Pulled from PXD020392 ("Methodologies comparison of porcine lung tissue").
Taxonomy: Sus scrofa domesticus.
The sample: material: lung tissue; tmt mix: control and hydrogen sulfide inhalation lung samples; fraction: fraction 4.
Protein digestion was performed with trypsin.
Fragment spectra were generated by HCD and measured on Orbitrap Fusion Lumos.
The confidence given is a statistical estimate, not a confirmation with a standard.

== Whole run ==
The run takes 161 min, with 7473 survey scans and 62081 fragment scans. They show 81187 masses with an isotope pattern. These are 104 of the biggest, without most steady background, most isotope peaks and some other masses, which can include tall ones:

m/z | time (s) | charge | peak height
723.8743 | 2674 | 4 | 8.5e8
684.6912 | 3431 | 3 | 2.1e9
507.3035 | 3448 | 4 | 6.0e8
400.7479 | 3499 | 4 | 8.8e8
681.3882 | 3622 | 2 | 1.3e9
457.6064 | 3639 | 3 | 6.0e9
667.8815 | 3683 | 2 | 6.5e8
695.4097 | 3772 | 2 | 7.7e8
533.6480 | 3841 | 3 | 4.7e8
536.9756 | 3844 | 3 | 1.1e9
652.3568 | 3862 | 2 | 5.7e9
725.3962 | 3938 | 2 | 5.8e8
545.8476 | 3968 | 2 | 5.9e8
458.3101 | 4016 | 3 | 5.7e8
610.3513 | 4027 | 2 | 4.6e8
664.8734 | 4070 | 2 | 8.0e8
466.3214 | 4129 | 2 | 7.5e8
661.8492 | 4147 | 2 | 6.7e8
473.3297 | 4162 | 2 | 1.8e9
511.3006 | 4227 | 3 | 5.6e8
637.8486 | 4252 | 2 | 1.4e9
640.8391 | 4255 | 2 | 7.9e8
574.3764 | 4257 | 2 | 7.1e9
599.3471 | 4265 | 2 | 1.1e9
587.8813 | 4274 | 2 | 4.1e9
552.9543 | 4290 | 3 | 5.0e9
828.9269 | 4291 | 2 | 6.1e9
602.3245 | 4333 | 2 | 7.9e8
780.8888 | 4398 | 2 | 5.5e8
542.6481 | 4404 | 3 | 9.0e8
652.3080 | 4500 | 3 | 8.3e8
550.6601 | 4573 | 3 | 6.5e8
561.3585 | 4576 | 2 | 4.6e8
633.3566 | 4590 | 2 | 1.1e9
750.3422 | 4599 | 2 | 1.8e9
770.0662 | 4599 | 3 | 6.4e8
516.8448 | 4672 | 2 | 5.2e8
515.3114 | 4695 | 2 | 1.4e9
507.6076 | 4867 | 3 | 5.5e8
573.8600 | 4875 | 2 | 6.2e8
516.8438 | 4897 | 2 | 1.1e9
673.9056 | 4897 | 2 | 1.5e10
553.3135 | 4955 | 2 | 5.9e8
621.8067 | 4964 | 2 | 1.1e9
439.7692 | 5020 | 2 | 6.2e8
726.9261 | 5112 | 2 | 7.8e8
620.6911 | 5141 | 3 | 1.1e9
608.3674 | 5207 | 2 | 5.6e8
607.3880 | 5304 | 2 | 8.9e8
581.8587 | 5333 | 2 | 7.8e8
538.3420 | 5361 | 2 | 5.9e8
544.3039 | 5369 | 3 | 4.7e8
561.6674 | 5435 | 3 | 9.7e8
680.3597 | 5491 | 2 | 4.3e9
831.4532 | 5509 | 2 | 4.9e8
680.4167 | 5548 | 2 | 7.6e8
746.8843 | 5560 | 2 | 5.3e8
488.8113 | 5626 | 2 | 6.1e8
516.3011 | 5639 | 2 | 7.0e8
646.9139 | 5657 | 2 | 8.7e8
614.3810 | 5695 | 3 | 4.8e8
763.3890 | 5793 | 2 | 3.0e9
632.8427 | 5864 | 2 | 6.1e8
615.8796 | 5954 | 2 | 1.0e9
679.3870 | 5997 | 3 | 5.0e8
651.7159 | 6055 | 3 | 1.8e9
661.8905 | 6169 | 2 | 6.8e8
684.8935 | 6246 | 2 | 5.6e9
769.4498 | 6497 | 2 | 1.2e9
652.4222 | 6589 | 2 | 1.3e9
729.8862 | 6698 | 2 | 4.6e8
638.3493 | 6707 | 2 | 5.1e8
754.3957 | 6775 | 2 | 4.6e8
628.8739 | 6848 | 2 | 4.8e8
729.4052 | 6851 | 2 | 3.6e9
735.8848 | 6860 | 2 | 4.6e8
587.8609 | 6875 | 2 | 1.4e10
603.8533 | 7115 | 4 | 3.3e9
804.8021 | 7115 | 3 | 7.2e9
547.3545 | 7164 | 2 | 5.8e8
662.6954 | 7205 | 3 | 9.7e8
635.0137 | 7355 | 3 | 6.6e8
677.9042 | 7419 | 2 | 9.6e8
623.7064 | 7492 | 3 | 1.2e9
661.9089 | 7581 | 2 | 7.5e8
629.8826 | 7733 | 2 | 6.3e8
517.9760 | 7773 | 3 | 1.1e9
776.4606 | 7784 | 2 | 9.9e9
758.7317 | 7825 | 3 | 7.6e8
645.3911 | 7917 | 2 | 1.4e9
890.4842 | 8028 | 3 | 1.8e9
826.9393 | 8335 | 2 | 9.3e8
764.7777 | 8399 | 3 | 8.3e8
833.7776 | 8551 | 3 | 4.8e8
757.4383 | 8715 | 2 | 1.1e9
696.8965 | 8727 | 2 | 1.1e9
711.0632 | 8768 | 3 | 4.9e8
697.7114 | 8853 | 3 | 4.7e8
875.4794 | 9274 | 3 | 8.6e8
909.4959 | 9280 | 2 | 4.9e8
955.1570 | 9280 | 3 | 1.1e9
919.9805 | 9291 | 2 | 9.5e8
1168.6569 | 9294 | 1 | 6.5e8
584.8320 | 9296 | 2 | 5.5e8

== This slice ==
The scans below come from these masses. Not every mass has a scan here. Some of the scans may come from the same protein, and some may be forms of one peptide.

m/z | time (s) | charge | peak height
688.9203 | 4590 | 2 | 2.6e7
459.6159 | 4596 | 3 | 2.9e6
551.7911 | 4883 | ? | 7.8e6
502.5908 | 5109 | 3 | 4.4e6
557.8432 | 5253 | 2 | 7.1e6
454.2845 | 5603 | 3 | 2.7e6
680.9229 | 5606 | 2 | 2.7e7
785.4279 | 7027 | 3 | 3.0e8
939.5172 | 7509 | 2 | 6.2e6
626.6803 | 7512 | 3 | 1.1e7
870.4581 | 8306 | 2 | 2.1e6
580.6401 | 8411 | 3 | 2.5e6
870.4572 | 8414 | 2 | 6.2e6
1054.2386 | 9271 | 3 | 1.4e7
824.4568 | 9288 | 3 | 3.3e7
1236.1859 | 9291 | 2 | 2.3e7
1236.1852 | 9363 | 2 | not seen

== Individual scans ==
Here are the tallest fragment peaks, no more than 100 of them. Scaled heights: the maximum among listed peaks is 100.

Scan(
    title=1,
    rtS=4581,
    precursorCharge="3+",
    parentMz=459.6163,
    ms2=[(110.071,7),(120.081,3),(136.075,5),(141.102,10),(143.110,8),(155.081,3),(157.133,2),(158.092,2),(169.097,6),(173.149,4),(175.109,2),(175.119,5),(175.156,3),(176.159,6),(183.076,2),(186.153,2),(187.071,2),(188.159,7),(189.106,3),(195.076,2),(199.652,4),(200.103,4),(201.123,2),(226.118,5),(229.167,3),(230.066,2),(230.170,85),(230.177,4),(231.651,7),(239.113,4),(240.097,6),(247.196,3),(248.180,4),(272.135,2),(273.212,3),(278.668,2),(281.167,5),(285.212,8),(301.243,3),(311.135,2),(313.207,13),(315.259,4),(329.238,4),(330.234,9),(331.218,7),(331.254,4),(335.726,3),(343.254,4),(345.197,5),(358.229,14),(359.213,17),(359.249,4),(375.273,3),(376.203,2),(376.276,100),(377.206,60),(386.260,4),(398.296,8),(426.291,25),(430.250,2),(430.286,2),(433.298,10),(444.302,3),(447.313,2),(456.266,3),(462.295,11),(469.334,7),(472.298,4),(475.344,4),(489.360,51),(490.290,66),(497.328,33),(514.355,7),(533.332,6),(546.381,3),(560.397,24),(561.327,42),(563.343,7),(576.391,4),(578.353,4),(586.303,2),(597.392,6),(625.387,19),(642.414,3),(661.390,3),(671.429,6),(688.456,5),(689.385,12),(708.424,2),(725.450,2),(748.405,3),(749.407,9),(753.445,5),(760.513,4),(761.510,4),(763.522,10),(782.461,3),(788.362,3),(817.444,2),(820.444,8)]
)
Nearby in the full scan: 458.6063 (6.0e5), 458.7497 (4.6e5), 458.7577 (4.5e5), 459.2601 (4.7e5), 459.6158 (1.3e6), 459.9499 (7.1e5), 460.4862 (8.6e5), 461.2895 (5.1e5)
Peak labels:
  376.276 y1
  489.360 y2
  560.397 y3
  688.456 y4
  377.206 b1
  490.290 b2
  561.327 b3
  689.385 b4
  817.444 b5
  359.249 y1-NH3
  671.429 y4-NH3
  426.291 b2-CH4SO
  497.328 b3-CH4SO
  625.387 b4-CH4SO
  753.445 b5-CH4SO
  462.295 a2
  533.332 a3
  661.390 a4
  200.103 internal-AQ
  230.170 cleaved tag
Proposed peptide: [+229.1629]-M[+15.9949]LAQQAIK[+229.1629] - very high, 99%
Protein: Dolichyl-diphosphooligosaccharide--protein glycosyltransferase subunit 2 (RPN2, Q9GL01)

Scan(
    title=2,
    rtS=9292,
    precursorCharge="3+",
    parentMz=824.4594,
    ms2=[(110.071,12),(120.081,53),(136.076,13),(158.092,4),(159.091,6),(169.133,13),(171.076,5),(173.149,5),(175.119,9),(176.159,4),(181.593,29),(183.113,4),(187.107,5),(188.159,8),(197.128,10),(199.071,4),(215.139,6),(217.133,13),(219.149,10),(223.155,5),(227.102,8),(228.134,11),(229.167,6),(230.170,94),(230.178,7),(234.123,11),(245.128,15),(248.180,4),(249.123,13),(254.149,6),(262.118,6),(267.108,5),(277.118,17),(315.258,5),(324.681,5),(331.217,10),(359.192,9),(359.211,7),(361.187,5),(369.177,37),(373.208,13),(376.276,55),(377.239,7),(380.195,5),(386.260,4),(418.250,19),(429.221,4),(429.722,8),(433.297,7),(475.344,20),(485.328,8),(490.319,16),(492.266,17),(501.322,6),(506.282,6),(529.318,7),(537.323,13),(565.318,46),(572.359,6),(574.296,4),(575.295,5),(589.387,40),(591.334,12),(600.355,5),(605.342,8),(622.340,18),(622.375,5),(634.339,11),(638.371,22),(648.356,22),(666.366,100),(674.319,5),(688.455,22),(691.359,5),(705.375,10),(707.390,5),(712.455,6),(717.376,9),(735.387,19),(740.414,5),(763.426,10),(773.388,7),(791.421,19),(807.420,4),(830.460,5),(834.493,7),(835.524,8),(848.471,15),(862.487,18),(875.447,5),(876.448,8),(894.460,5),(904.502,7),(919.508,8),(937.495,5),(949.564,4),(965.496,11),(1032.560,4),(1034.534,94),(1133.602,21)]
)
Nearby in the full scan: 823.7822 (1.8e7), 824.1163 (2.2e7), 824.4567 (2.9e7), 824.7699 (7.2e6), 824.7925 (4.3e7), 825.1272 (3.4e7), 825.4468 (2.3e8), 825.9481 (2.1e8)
Peak labels:
  376.276 y1
  475.344 y2
  589.387 y3
  688.455 y4
  835.524 y5
  949.564 y6
  331.217 b1
  418.250 b2
  565.318 b3
  666.366 b4
  862.487 b6
  919.508 b7
  1034.534 b8
  1133.602 b9
  572.359 y3-NH3
  648.356 b4-H2O
  537.323 a3
  638.371 a4
  834.493 a6
  169.133 internal-PV-CO
  197.128 internal-PV
  228.134 internal-LN
  234.123 internal-NF-CO
  249.123 internal-FT
  254.149 internal-PVG
  262.118 internal-NF
  277.118 internal-FE
  361.187 internal-NFV
  369.177 internal-PVGD
  120.081 Imm-F
  230.170 cleaved tag
Proposed peptide: [+229.1629]-TSFTPVGDVFELNFVNVK[+229.1629] - very high, 99%
Protein: Dolichyl-diphosphooligosaccharide--protein glycosyltransferase subunit 2 (RPN2, Q9GL01)

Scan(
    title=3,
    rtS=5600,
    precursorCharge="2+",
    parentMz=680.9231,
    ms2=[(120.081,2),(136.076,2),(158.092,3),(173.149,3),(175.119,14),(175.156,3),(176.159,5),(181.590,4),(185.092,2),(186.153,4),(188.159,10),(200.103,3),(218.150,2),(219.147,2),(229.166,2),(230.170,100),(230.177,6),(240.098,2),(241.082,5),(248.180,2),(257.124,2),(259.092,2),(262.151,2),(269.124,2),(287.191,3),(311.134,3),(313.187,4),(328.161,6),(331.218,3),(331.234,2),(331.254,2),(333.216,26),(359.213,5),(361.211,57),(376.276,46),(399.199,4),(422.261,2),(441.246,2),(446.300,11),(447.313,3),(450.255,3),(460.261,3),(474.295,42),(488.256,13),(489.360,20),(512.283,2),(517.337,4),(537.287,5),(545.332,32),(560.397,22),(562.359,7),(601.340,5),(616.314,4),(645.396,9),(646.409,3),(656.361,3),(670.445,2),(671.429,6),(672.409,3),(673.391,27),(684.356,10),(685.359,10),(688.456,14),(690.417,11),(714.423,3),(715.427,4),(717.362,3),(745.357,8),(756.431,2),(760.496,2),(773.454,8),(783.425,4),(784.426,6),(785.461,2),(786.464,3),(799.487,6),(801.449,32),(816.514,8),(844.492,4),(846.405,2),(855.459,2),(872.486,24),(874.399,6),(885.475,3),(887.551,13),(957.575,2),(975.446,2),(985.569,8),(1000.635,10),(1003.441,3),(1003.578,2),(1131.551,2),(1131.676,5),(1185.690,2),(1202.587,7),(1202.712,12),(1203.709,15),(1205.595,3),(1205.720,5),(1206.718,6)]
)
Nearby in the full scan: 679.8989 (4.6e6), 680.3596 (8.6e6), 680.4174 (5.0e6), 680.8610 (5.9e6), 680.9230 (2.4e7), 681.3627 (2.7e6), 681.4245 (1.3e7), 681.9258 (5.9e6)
Relative to scan 1, the neutral mass is about 16.00 Da lighter. Shared peaks include scan 1's y1, y2, y3 and y4. Shifted by that mass: scan 1's b1 to 361.211, b2 to 474.295, b3 to 545.332, b4 to 673.391, b5 to 801.449.
Peak labels:
  376.276 y1
  489.360 y2
  560.397 y3
  688.456 y4
  816.514 y5
  887.551 y6
  1000.635 y7
  361.211 b1
  474.295 b2
  545.332 b3
  673.391 b4
  801.449 b5
  872.486 b6
  985.569 b7
  670.445 y4-H2O
  671.429 y4-NH3
  799.487 y5-NH3
  656.361 b4-NH3
  784.426 b5-NH3
  855.459 b6-NH3
  333.216 a1
  446.300 a2
  517.337 a3
  645.396 a4
  773.454 a5
  844.492 a6
  957.575 a7
  672.409 precursor-NH3++
  200.103 internal-AQ
  257.124 internal-QQ
  313.187 internal-LAQ
  328.161 internal-AQQ
  399.199 internal-AQQA
  441.246 internal-LAQQ
  230.170 cleaved tag
Proposed peptide: [+229.1629]-MLAQQAIK[+229.1629] - very high, 99%
Protein: Dolichyl-diphosphooligosaccharide--protein glycosyltransferase subunit 2 (RPN2, Q9GL01)
Likely interfering peptide: [+229.1629]-EEILAQAK[+229.1629] [z=2] - y2 447.313, b2 488.256, b3 601.340, y4 646.409, b4 714.423, b5 785.461

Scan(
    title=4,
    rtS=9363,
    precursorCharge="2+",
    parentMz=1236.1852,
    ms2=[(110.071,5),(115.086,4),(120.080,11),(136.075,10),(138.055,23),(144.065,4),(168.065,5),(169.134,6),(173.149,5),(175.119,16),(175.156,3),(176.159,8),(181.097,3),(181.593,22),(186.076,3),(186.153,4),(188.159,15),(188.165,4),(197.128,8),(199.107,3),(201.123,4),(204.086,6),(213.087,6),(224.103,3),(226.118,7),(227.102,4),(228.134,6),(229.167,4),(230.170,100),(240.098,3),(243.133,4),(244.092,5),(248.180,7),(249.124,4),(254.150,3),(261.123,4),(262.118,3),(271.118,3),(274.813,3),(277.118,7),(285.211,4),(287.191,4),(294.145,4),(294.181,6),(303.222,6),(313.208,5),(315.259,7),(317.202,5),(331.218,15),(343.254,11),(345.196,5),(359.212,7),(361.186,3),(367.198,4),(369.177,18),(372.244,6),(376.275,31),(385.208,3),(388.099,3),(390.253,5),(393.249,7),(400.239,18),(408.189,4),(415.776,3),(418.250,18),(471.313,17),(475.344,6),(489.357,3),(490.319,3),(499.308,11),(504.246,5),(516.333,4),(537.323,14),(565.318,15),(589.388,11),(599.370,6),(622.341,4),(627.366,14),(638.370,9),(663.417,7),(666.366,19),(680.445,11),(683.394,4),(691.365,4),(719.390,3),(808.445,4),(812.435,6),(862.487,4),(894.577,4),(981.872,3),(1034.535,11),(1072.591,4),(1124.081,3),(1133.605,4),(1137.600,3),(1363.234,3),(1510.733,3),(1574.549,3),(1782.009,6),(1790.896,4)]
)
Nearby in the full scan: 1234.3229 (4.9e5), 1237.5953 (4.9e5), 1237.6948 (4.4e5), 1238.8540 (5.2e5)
Same neutral mass as scan 2, in a different charge state. The peaks in common include that scan's b3, b4, b6, b8, b9, y1, y2 and y3.
Peak labels:
  376.275 y1
  475.344 y2
  589.388 y3
  331.218 b1
  418.250 b2
  565.318 b3
  666.366 b4
  862.487 b6
  1034.535 b8
  1133.605 b9
  400.239 b2-H2O
  303.222 a1
  390.253 a2
  537.323 a3
  638.370 a4
  254.150 internal-PVG
  361.186 internal-NFV
  369.177 internal-PVGD
  504.246 internal-FELN
  120.080 Imm-F
  230.170 cleaved tag
Proposed peptide: [+229.1629]-TSFTPVGDVFELNFVNVK[+229.1629] - very high, 99%
Protein: Dolichyl-diphosphooligosaccharide--protein glycosyltransferase subunit 2 (RPN2, Q9GL01)

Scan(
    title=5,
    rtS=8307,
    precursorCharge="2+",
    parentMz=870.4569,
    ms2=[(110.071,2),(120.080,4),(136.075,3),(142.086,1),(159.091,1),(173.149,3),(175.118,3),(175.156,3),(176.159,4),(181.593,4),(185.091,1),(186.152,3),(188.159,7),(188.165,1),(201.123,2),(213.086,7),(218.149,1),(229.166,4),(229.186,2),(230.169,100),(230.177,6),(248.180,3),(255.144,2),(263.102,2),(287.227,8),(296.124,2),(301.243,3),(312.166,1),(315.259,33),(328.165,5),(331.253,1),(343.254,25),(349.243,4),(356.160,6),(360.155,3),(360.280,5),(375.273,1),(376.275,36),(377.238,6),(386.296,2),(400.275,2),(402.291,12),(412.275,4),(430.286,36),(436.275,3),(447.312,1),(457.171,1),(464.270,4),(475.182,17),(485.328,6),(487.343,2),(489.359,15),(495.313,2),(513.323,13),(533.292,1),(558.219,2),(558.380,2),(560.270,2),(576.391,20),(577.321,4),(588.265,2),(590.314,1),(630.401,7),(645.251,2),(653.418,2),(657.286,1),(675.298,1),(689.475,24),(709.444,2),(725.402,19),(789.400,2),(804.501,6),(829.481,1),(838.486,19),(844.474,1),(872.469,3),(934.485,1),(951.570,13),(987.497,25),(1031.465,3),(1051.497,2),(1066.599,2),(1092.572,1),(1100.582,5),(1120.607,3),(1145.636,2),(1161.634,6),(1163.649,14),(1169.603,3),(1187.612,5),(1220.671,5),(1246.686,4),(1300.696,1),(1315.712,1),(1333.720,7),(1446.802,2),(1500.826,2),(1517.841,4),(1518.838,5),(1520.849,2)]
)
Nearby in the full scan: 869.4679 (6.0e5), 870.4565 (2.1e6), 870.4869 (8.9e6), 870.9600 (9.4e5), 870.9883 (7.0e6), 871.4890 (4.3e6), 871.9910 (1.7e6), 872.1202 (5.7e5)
Peak labels:
  376.275 y1
  709.444 y4
  377.238 b1
  464.270 b2
  533.292 b3
  590.314 b4
  1031.465 b7
  349.243 a1
  436.275 a2
  120.080 Imm-F
  136.075 Imm-Y
  230.169 cleaved tag
Proposed peptide: [+229.1629]-FSS[-18.0106]GYYDFSVK[+229.1629] - very low, 25%; or [+229.1629]-FSSGYYD[-18.0106]FSVK[+229.1629] - very low, 10%
The fragments leave the site open.
Protein: Dolichyl-diphosphooligosaccharide--protein glycosyltransferase subunit 2 (RPN2, Q9GL01), if the peptide is right

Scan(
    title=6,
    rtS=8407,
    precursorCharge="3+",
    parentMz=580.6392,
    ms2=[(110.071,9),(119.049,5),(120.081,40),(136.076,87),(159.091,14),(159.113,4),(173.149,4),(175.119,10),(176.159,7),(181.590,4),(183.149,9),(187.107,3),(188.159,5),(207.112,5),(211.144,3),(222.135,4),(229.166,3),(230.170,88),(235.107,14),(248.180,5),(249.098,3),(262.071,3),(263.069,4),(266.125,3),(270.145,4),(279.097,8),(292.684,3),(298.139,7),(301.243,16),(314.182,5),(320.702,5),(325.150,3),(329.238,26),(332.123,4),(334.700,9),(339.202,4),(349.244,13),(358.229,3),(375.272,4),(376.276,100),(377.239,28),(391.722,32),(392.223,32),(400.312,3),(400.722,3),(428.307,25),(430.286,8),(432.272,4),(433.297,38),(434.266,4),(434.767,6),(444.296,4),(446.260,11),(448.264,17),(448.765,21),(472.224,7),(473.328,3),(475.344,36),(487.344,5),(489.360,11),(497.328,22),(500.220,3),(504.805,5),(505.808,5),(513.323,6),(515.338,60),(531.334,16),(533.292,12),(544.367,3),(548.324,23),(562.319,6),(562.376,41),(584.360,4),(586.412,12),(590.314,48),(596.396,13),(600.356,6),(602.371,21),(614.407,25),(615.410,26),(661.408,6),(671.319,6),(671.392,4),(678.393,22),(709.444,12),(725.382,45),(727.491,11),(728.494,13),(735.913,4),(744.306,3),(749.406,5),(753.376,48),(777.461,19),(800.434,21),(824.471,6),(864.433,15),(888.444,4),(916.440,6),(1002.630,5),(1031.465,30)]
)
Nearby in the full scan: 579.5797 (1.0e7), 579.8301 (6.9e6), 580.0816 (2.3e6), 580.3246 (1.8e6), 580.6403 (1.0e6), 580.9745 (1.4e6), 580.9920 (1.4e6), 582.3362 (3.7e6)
Peak labels:
  376.276 y1
  475.344 y2
  562.376 y3
  709.444 y4
  824.471 y5
  377.239 b1
  446.260 b2
  533.292 b3
  590.314 b4
  753.376 b5
  916.440 b6
  1031.465 b7
  544.367 y3-H2O
  349.244 a1
  562.319 a4
  725.382 a5
  888.444 a6
  120.081 Imm-F
  136.076 Imm-Y
  230.170 cleaved tag
Proposed peptide: [+229.1629]-FS[-18.0106]SGYYDFSVK[+229.1629] - moderate, 70%; or [+229.1629]-FSS[-18.0106]GYYDFSVK[+229.1629] - very low, 20%
The fragments leave the site open.
Protein: Dolichyl-diphosphooligosaccharide--protein glycosyltransferase subunit 2 (RPN2, Q9GL01)

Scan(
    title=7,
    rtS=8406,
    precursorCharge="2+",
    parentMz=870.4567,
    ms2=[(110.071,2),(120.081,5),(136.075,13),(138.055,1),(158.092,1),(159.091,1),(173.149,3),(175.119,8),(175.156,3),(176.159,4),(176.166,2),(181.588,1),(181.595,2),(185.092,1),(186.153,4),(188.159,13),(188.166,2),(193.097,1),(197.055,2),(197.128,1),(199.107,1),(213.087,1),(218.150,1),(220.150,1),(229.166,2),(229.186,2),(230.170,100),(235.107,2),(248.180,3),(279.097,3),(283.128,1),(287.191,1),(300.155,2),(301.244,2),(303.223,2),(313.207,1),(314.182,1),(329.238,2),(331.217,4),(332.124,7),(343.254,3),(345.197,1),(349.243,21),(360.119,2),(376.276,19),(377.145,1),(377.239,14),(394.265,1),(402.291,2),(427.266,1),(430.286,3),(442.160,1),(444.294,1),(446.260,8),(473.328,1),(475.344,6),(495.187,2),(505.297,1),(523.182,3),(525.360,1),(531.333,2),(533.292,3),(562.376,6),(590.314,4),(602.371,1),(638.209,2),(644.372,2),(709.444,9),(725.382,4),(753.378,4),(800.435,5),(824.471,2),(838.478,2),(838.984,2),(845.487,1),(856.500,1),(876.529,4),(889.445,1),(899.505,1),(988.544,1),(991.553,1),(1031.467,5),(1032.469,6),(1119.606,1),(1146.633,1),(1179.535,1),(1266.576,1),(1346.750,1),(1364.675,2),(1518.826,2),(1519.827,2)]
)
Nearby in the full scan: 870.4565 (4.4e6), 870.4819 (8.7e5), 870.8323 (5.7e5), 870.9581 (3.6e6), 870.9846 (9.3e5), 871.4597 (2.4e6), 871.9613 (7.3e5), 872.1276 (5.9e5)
Peak labels:
  376.276 y1
  475.344 y2
  562.376 y3
  709.444 y4
  824.471 y5
  377.239 b1
  446.260 b2
  533.292 b3
  590.314 b4
  753.378 b5
  1031.467 b7
  349.243 a1
  505.297 a3
  725.382 a5
  377.145 internal-S[-18.0106]SGY
  442.160 internal-YYD
  120.081 Imm-F
  136.075 Imm-Y
  230.170 cleaved tag
Proposed peptide: [+229.1629]-FS[-18.0106]SGYYDFSVK[+229.1629] - moderate, 70%; or [+229.1629]-FSS[-18.0106]GYYDFSVK[+229.1629] - very low, 15%
The fragments leave the site open.
Protein: Dolichyl-diphosphooligosaccharide--protein glycosyltransferase subunit 2 (RPN2, Q9GL01)

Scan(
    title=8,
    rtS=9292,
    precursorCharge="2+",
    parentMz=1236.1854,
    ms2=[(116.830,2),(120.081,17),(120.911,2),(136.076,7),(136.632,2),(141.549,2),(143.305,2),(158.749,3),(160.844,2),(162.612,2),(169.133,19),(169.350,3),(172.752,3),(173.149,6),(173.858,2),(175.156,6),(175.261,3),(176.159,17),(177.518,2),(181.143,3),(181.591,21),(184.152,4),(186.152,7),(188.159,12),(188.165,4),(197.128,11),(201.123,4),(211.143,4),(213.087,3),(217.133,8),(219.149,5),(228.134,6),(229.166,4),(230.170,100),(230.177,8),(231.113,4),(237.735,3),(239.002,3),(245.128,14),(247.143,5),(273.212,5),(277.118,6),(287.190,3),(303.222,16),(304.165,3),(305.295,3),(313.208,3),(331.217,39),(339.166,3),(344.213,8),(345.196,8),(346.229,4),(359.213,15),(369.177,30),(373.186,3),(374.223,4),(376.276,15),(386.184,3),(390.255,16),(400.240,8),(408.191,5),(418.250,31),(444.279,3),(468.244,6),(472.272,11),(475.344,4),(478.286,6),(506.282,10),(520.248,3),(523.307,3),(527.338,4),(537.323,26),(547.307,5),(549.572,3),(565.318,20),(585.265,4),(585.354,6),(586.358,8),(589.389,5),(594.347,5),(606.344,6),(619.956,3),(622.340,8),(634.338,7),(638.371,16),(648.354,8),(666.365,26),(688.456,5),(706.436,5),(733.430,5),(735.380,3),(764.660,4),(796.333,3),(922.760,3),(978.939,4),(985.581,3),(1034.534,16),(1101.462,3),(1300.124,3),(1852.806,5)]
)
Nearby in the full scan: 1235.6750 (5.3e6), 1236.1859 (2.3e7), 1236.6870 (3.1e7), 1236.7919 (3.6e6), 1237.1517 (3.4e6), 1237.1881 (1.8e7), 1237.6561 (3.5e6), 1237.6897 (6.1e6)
The same neutral mass as scan 2, at another charge and at about the same time. The peaks in common include scan 2's b2, b3, b4, b8, y1, y2, y3 and y4.
Peak labels:
  376.276 y1
  475.344 y2
  589.389 y3
  688.456 y4
  331.217 b1
  418.250 b2
  565.318 b3
  666.365 b4
  1034.534 b8
  400.240 b2-H2O
  547.307 b3-H2O
  648.354 b4-H2O
  303.222 a1
  390.255 a2
  537.323 a3
  638.371 a4
  369.177 internal-PVGD
  468.244 internal-PVGDV
  120.081 Imm-F
  230.170 cleaved tag
Proposed peptide: [+229.1629]-TSFTPVGDVFELNFVNVK[+229.1629] - very high, 99%
Protein: Dolichyl-diphosphooligosaccharide--protein glycosyltransferase subunit 2 (RPN2, Q9GL01)

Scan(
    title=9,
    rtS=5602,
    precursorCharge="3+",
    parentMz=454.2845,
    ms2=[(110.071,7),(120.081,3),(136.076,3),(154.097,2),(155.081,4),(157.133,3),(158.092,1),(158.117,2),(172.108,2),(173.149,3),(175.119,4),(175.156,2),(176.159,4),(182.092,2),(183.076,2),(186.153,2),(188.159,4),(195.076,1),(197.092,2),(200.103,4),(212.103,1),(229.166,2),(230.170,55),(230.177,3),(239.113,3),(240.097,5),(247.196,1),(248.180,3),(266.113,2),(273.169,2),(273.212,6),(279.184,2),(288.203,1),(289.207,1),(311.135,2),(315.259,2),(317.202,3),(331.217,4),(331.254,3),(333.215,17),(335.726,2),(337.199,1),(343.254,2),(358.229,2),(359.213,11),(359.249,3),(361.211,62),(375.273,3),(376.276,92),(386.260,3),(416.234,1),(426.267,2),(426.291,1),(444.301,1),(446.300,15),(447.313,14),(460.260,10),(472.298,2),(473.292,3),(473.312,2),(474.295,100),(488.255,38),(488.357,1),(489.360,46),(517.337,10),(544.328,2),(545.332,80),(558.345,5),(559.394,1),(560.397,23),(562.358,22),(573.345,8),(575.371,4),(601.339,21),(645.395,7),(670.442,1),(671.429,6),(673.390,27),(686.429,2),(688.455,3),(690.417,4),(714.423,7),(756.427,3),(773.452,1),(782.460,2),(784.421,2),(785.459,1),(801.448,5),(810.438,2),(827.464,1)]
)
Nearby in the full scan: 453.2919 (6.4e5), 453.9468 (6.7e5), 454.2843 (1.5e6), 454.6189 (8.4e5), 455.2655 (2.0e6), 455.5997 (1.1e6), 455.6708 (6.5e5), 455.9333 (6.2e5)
The same neutral mass as scan 3, in a different charge state and at about the same time. Shared peaks include scan 3's b2, b3, b4, b5, y1, y2, y3 and y4.
Peak labels:
  376.276 y1
  489.360 y2
  560.397 y3
  688.455 y4
  361.211 b1
  474.295 b2
  545.332 b3
  673.390 b4
  801.448 b5
  359.249 y1-NH3
  670.442 y4-H2O
  671.429 y4-NH3
  784.421 b5-NH3
  333.215 a1
  446.300 a2
  517.337 a3
  645.395 a4
  773.452 a5
  172.108 internal-AQ-CO
  200.103 internal-AQ
  230.170 cleaved tag
Proposed peptide: [+229.1629]-MLAQQAIK[+229.1629] - very high, 99%
Protein: Dolichyl-diphosphooligosaccharide--protein glycosyltransferase subunit 2 (RPN2, Q9GL01)

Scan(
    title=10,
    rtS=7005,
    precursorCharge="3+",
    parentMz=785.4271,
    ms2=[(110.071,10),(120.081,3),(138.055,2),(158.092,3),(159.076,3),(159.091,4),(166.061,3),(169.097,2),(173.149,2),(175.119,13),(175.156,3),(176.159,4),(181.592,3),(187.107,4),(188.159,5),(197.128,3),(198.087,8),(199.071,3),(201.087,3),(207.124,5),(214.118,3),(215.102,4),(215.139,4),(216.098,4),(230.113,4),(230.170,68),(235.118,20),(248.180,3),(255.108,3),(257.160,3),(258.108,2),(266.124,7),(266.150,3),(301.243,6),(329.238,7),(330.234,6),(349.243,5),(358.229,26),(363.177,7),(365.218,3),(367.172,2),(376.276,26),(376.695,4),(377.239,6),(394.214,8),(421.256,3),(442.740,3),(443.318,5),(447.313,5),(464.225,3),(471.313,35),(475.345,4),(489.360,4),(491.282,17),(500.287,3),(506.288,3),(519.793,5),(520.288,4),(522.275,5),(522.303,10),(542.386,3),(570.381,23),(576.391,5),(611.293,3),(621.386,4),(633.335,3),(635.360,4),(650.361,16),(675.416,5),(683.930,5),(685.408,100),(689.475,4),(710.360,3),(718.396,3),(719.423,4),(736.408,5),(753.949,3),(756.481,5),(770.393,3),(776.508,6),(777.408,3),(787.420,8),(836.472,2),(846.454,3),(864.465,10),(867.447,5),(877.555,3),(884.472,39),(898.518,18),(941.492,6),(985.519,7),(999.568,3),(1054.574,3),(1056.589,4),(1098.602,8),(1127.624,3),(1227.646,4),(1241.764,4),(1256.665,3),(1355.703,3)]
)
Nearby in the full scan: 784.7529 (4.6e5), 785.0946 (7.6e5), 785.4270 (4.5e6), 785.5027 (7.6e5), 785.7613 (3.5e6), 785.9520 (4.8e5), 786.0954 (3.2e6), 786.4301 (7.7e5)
Peak labels:
  175.119 y1
  421.256 y3
  522.303 y4
  650.361 y5
  787.420 y6
  394.214 y6++
  884.472 y7
  442.740 y7++
  985.519 y8
  1098.602 y9
  1227.646 y10
  1355.703 y12
  358.229 b1
  471.313 b2
  570.381 b3
  685.408 b4
  898.518 b6
  999.568 b7
  1056.589 b8
  1127.624 b9
  1256.665 b10
  158.092 y1-NH3
  257.160 y2-NH3
  633.335 y5-NH3
  770.393 y6-NH3
  867.447 y7-NH3
  330.234 a1
  443.318 a2
  542.386 a3
  159.076 internal-TG
  187.107 internal-VD-CO
  197.128 internal-LT-H2O
  198.087 internal-NT-H2O
  201.087 internal-AE
  207.124 internal-PH-CO
  214.118 internal-VN
  215.102 internal-VD
  215.139 internal-LT
  216.098 internal-NT
  230.113 internal-QT
  235.118 internal-PH
  258.108 internal-GAE
  266.124 internal-HQ
  363.177 internal-PHQ
  367.172 internal-HQT
  464.225 internal-TPHQ
  611.293 internal-PHQTF
  710.360 internal-PHQTFV
  110.071 Imm-H
  120.081 Imm-F
  230.170 cleaved tag
Proposed peptide: [+229.1629]-QLVDVNTGAELTPHQTFVR - very high, 99%
Protein: Dolichyl-diphosphooligosaccharide--protein glycosyltransferase subunit 2 (RPN2, Q9GL01)

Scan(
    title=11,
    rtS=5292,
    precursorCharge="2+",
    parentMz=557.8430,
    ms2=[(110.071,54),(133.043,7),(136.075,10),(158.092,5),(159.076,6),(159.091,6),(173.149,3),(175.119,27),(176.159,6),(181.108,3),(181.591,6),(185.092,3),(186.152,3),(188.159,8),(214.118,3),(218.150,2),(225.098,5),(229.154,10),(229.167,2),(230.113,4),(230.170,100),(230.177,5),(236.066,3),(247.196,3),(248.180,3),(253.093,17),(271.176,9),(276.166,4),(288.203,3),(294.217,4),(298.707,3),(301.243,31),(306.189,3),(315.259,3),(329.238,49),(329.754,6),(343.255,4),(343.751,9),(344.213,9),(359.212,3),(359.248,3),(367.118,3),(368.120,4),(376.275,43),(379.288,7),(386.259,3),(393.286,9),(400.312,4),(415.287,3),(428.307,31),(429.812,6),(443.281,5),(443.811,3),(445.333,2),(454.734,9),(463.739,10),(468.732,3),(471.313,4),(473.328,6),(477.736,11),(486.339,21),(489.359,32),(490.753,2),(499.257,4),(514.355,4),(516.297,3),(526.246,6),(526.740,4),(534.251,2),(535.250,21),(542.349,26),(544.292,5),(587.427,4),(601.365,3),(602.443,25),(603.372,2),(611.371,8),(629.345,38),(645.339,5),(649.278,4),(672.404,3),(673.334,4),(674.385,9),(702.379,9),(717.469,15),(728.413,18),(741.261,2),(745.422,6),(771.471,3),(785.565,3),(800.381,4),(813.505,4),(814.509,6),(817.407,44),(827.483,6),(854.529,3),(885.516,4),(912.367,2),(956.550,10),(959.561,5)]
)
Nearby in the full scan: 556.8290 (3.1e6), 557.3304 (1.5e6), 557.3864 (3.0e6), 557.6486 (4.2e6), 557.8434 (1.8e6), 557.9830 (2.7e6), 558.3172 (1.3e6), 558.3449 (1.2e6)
Peak labels:
  175.119 y1
  288.203 y2
  486.339 y4
  601.365 y5
  672.404 y6
  771.471 y7
  344.213 b1
  443.281 b2
  629.345 b4
  728.413 b5
  827.483 b6
  158.092 y1-NH3
  271.176 y2-NH3
  415.287 a2
  230.170 cleaved tag
Proposed peptide: [+229.1629]-NVADVVIR - very high, 99%
Protein: Dolichyl-diphosphooligosaccharide--protein glycosyltransferase subunit 2 (RPN2, Q9GL01)

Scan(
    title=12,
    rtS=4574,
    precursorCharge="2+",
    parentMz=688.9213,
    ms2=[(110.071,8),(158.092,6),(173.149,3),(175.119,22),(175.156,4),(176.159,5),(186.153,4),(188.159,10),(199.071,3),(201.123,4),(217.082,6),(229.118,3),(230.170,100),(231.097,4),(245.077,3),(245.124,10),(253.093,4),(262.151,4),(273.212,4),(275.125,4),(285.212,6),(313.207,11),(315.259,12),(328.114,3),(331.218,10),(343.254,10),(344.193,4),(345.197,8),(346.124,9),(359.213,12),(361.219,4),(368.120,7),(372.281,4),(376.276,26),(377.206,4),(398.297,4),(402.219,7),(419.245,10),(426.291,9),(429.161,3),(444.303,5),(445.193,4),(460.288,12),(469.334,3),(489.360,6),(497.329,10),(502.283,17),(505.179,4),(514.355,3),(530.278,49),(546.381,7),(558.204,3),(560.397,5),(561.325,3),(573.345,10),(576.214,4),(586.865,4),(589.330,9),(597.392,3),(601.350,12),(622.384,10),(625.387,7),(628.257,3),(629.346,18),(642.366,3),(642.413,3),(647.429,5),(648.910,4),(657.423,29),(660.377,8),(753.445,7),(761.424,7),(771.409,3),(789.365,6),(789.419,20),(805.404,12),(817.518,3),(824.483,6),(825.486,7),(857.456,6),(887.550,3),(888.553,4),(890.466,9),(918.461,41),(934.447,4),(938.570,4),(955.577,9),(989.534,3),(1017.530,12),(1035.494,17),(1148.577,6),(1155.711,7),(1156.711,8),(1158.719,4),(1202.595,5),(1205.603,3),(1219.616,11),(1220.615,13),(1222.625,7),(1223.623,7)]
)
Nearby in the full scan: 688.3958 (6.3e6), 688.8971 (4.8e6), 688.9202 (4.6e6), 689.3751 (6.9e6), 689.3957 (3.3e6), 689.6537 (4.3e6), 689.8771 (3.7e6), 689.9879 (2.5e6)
The same neutral mass as scan 1, at another charge and at about the same time. The peaks in common include that scan's b1, b3, y1, y2 and y3.
Peak labels:
  376.276 y1
  489.360 y2
  560.397 y3
  887.550 y6
  377.206 b1
  561.325 b3
  426.291 b2-CH4SO
  497.329 b3-CH4SO
  625.387 b4-CH4SO
  753.445 b5-CH4SO
  824.483 b6-CH4SO
  230.170 cleaved tag
Proposed peptide: [+229.1629]-M[+15.9949]LAQQAIK[+229.1629] - high, 90%
Protein: Dolichyl-diphosphooligosaccharide--protein glycosyltransferase subunit 2 (RPN2, Q9GL01)

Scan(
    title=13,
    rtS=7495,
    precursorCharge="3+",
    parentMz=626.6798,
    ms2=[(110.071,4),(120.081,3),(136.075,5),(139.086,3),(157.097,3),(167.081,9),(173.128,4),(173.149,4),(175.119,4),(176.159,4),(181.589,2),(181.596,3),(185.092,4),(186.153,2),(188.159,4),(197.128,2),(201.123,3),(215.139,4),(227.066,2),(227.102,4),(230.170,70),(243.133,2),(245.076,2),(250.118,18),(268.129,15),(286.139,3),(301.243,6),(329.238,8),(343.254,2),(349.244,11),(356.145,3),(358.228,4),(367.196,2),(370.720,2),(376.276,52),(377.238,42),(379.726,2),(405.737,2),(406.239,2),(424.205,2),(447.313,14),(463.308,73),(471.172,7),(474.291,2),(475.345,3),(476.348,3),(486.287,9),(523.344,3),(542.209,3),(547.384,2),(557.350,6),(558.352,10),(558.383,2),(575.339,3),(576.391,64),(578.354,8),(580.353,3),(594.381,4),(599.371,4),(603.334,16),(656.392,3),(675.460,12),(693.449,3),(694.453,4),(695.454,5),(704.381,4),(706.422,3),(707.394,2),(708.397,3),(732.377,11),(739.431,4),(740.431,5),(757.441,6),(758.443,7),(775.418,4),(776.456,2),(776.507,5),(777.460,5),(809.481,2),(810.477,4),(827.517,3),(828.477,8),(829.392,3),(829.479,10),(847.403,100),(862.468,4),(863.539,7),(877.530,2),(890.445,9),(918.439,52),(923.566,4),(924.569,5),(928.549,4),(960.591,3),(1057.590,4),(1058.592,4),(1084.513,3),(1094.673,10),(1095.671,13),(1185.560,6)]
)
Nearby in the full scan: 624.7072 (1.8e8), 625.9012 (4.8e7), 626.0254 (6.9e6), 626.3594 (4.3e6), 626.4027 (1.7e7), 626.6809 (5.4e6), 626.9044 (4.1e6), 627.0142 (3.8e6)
Peak labels:
  376.276 y1
  463.308 y2
  576.391 y3
  675.460 y4
  776.507 y5
  863.539 y6
  960.591 y7
  377.238 b1
  474.291 b2
  603.334 b3
  732.377 b4
  847.403 b5
  918.439 b6
  558.383 y3-H2O
  829.392 b5-H2O
  1084.513 b8-H2O
  1185.560 b9-H2O
  349.244 a1
  575.339 a3
  704.381 a4
  890.445 a6
  157.097 internal-PS-CO
  167.081 internal-PS-H2O
  173.128 internal-TV-CO
  185.092 internal-PS
  201.123 internal-TV
  227.066 internal-ED-H2O
  227.102 internal-PE
  245.076 internal-ED
  268.129 internal-PST-H2O
  286.139 internal-PST
  356.145 internal-PEE
  471.172 internal-PEED
  542.209 internal-PEEDA
  120.081 Imm-F
  230.170 cleaved tag
Proposed peptide: [+229.1629]-FPEEDAPSTVLSK[+229.1629] - very high, 99%
Protein: Dolichyl-diphosphooligosaccharide--protein glycosyltransferase subunit 2 (RPN2, Q9GL01)

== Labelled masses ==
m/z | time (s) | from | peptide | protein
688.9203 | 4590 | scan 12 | [+229.1629]-M[+15.9949]LAQQAIK[+229.1629] | RPN2
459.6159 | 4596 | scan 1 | [+229.1629]-M[+15.9949]LAQQAIK[+229.1629] | RPN2
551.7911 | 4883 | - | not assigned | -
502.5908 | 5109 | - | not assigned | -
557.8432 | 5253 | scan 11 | [+229.1629]-NVADVVIR | RPN2
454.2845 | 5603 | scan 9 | [+229.1629]-MLAQQAIK[+229.1629] | RPN2
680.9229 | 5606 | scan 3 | [+229.1629]-MLAQQAIK[+229.1629] | RPN2
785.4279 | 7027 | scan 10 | [+229.1629]-QLVDVNTGAELTPHQTFVR | RPN2
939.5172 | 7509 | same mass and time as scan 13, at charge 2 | [+229.1629]-FPEEDAPSTVLSK[+229.1629] | RPN2
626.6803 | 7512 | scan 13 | [+229.1629]-FPEEDAPSTVLSK[+229.1629] | RPN2
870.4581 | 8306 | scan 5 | [+229.1629]-FSS[-18.0106]GYYDFSVK[+229.1629] (only a guess) | RPN2, if the peptide is right
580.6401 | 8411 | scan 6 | [+229.1629]-FS[-18.0106]SGYYDFSVK[+229.1629] (site uncertain) | RPN2
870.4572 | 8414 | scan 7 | [+229.1629]-FS[-18.0106]SGYYDFSVK[+229.1629] (site uncertain) | RPN2
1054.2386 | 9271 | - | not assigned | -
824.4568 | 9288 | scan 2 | [+229.1629]-TSFTPVGDVFELNFVNVK[+229.1629] | RPN2
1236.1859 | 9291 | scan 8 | [+229.1629]-TSFTPVGDVFELNFVNVK[+229.1629] | RPN2
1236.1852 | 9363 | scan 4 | [+229.1629]-TSFTPVGDVFELNFVNVK[+229.1629] | RPN2

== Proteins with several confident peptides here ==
- Scans 1, 2, 3, 4, 6, 7, 8, 9, 10, 11, 12 and 13: 6 peptides of Dolichyl-diphosphooligosaccharide--protein glycosyltransferase subunit 2 (RPN2, Q9GL01). These scans cover residues 324-352, 420-438, 498-518 and 618-625 of its 629 residues. Scan 5 may belong here too.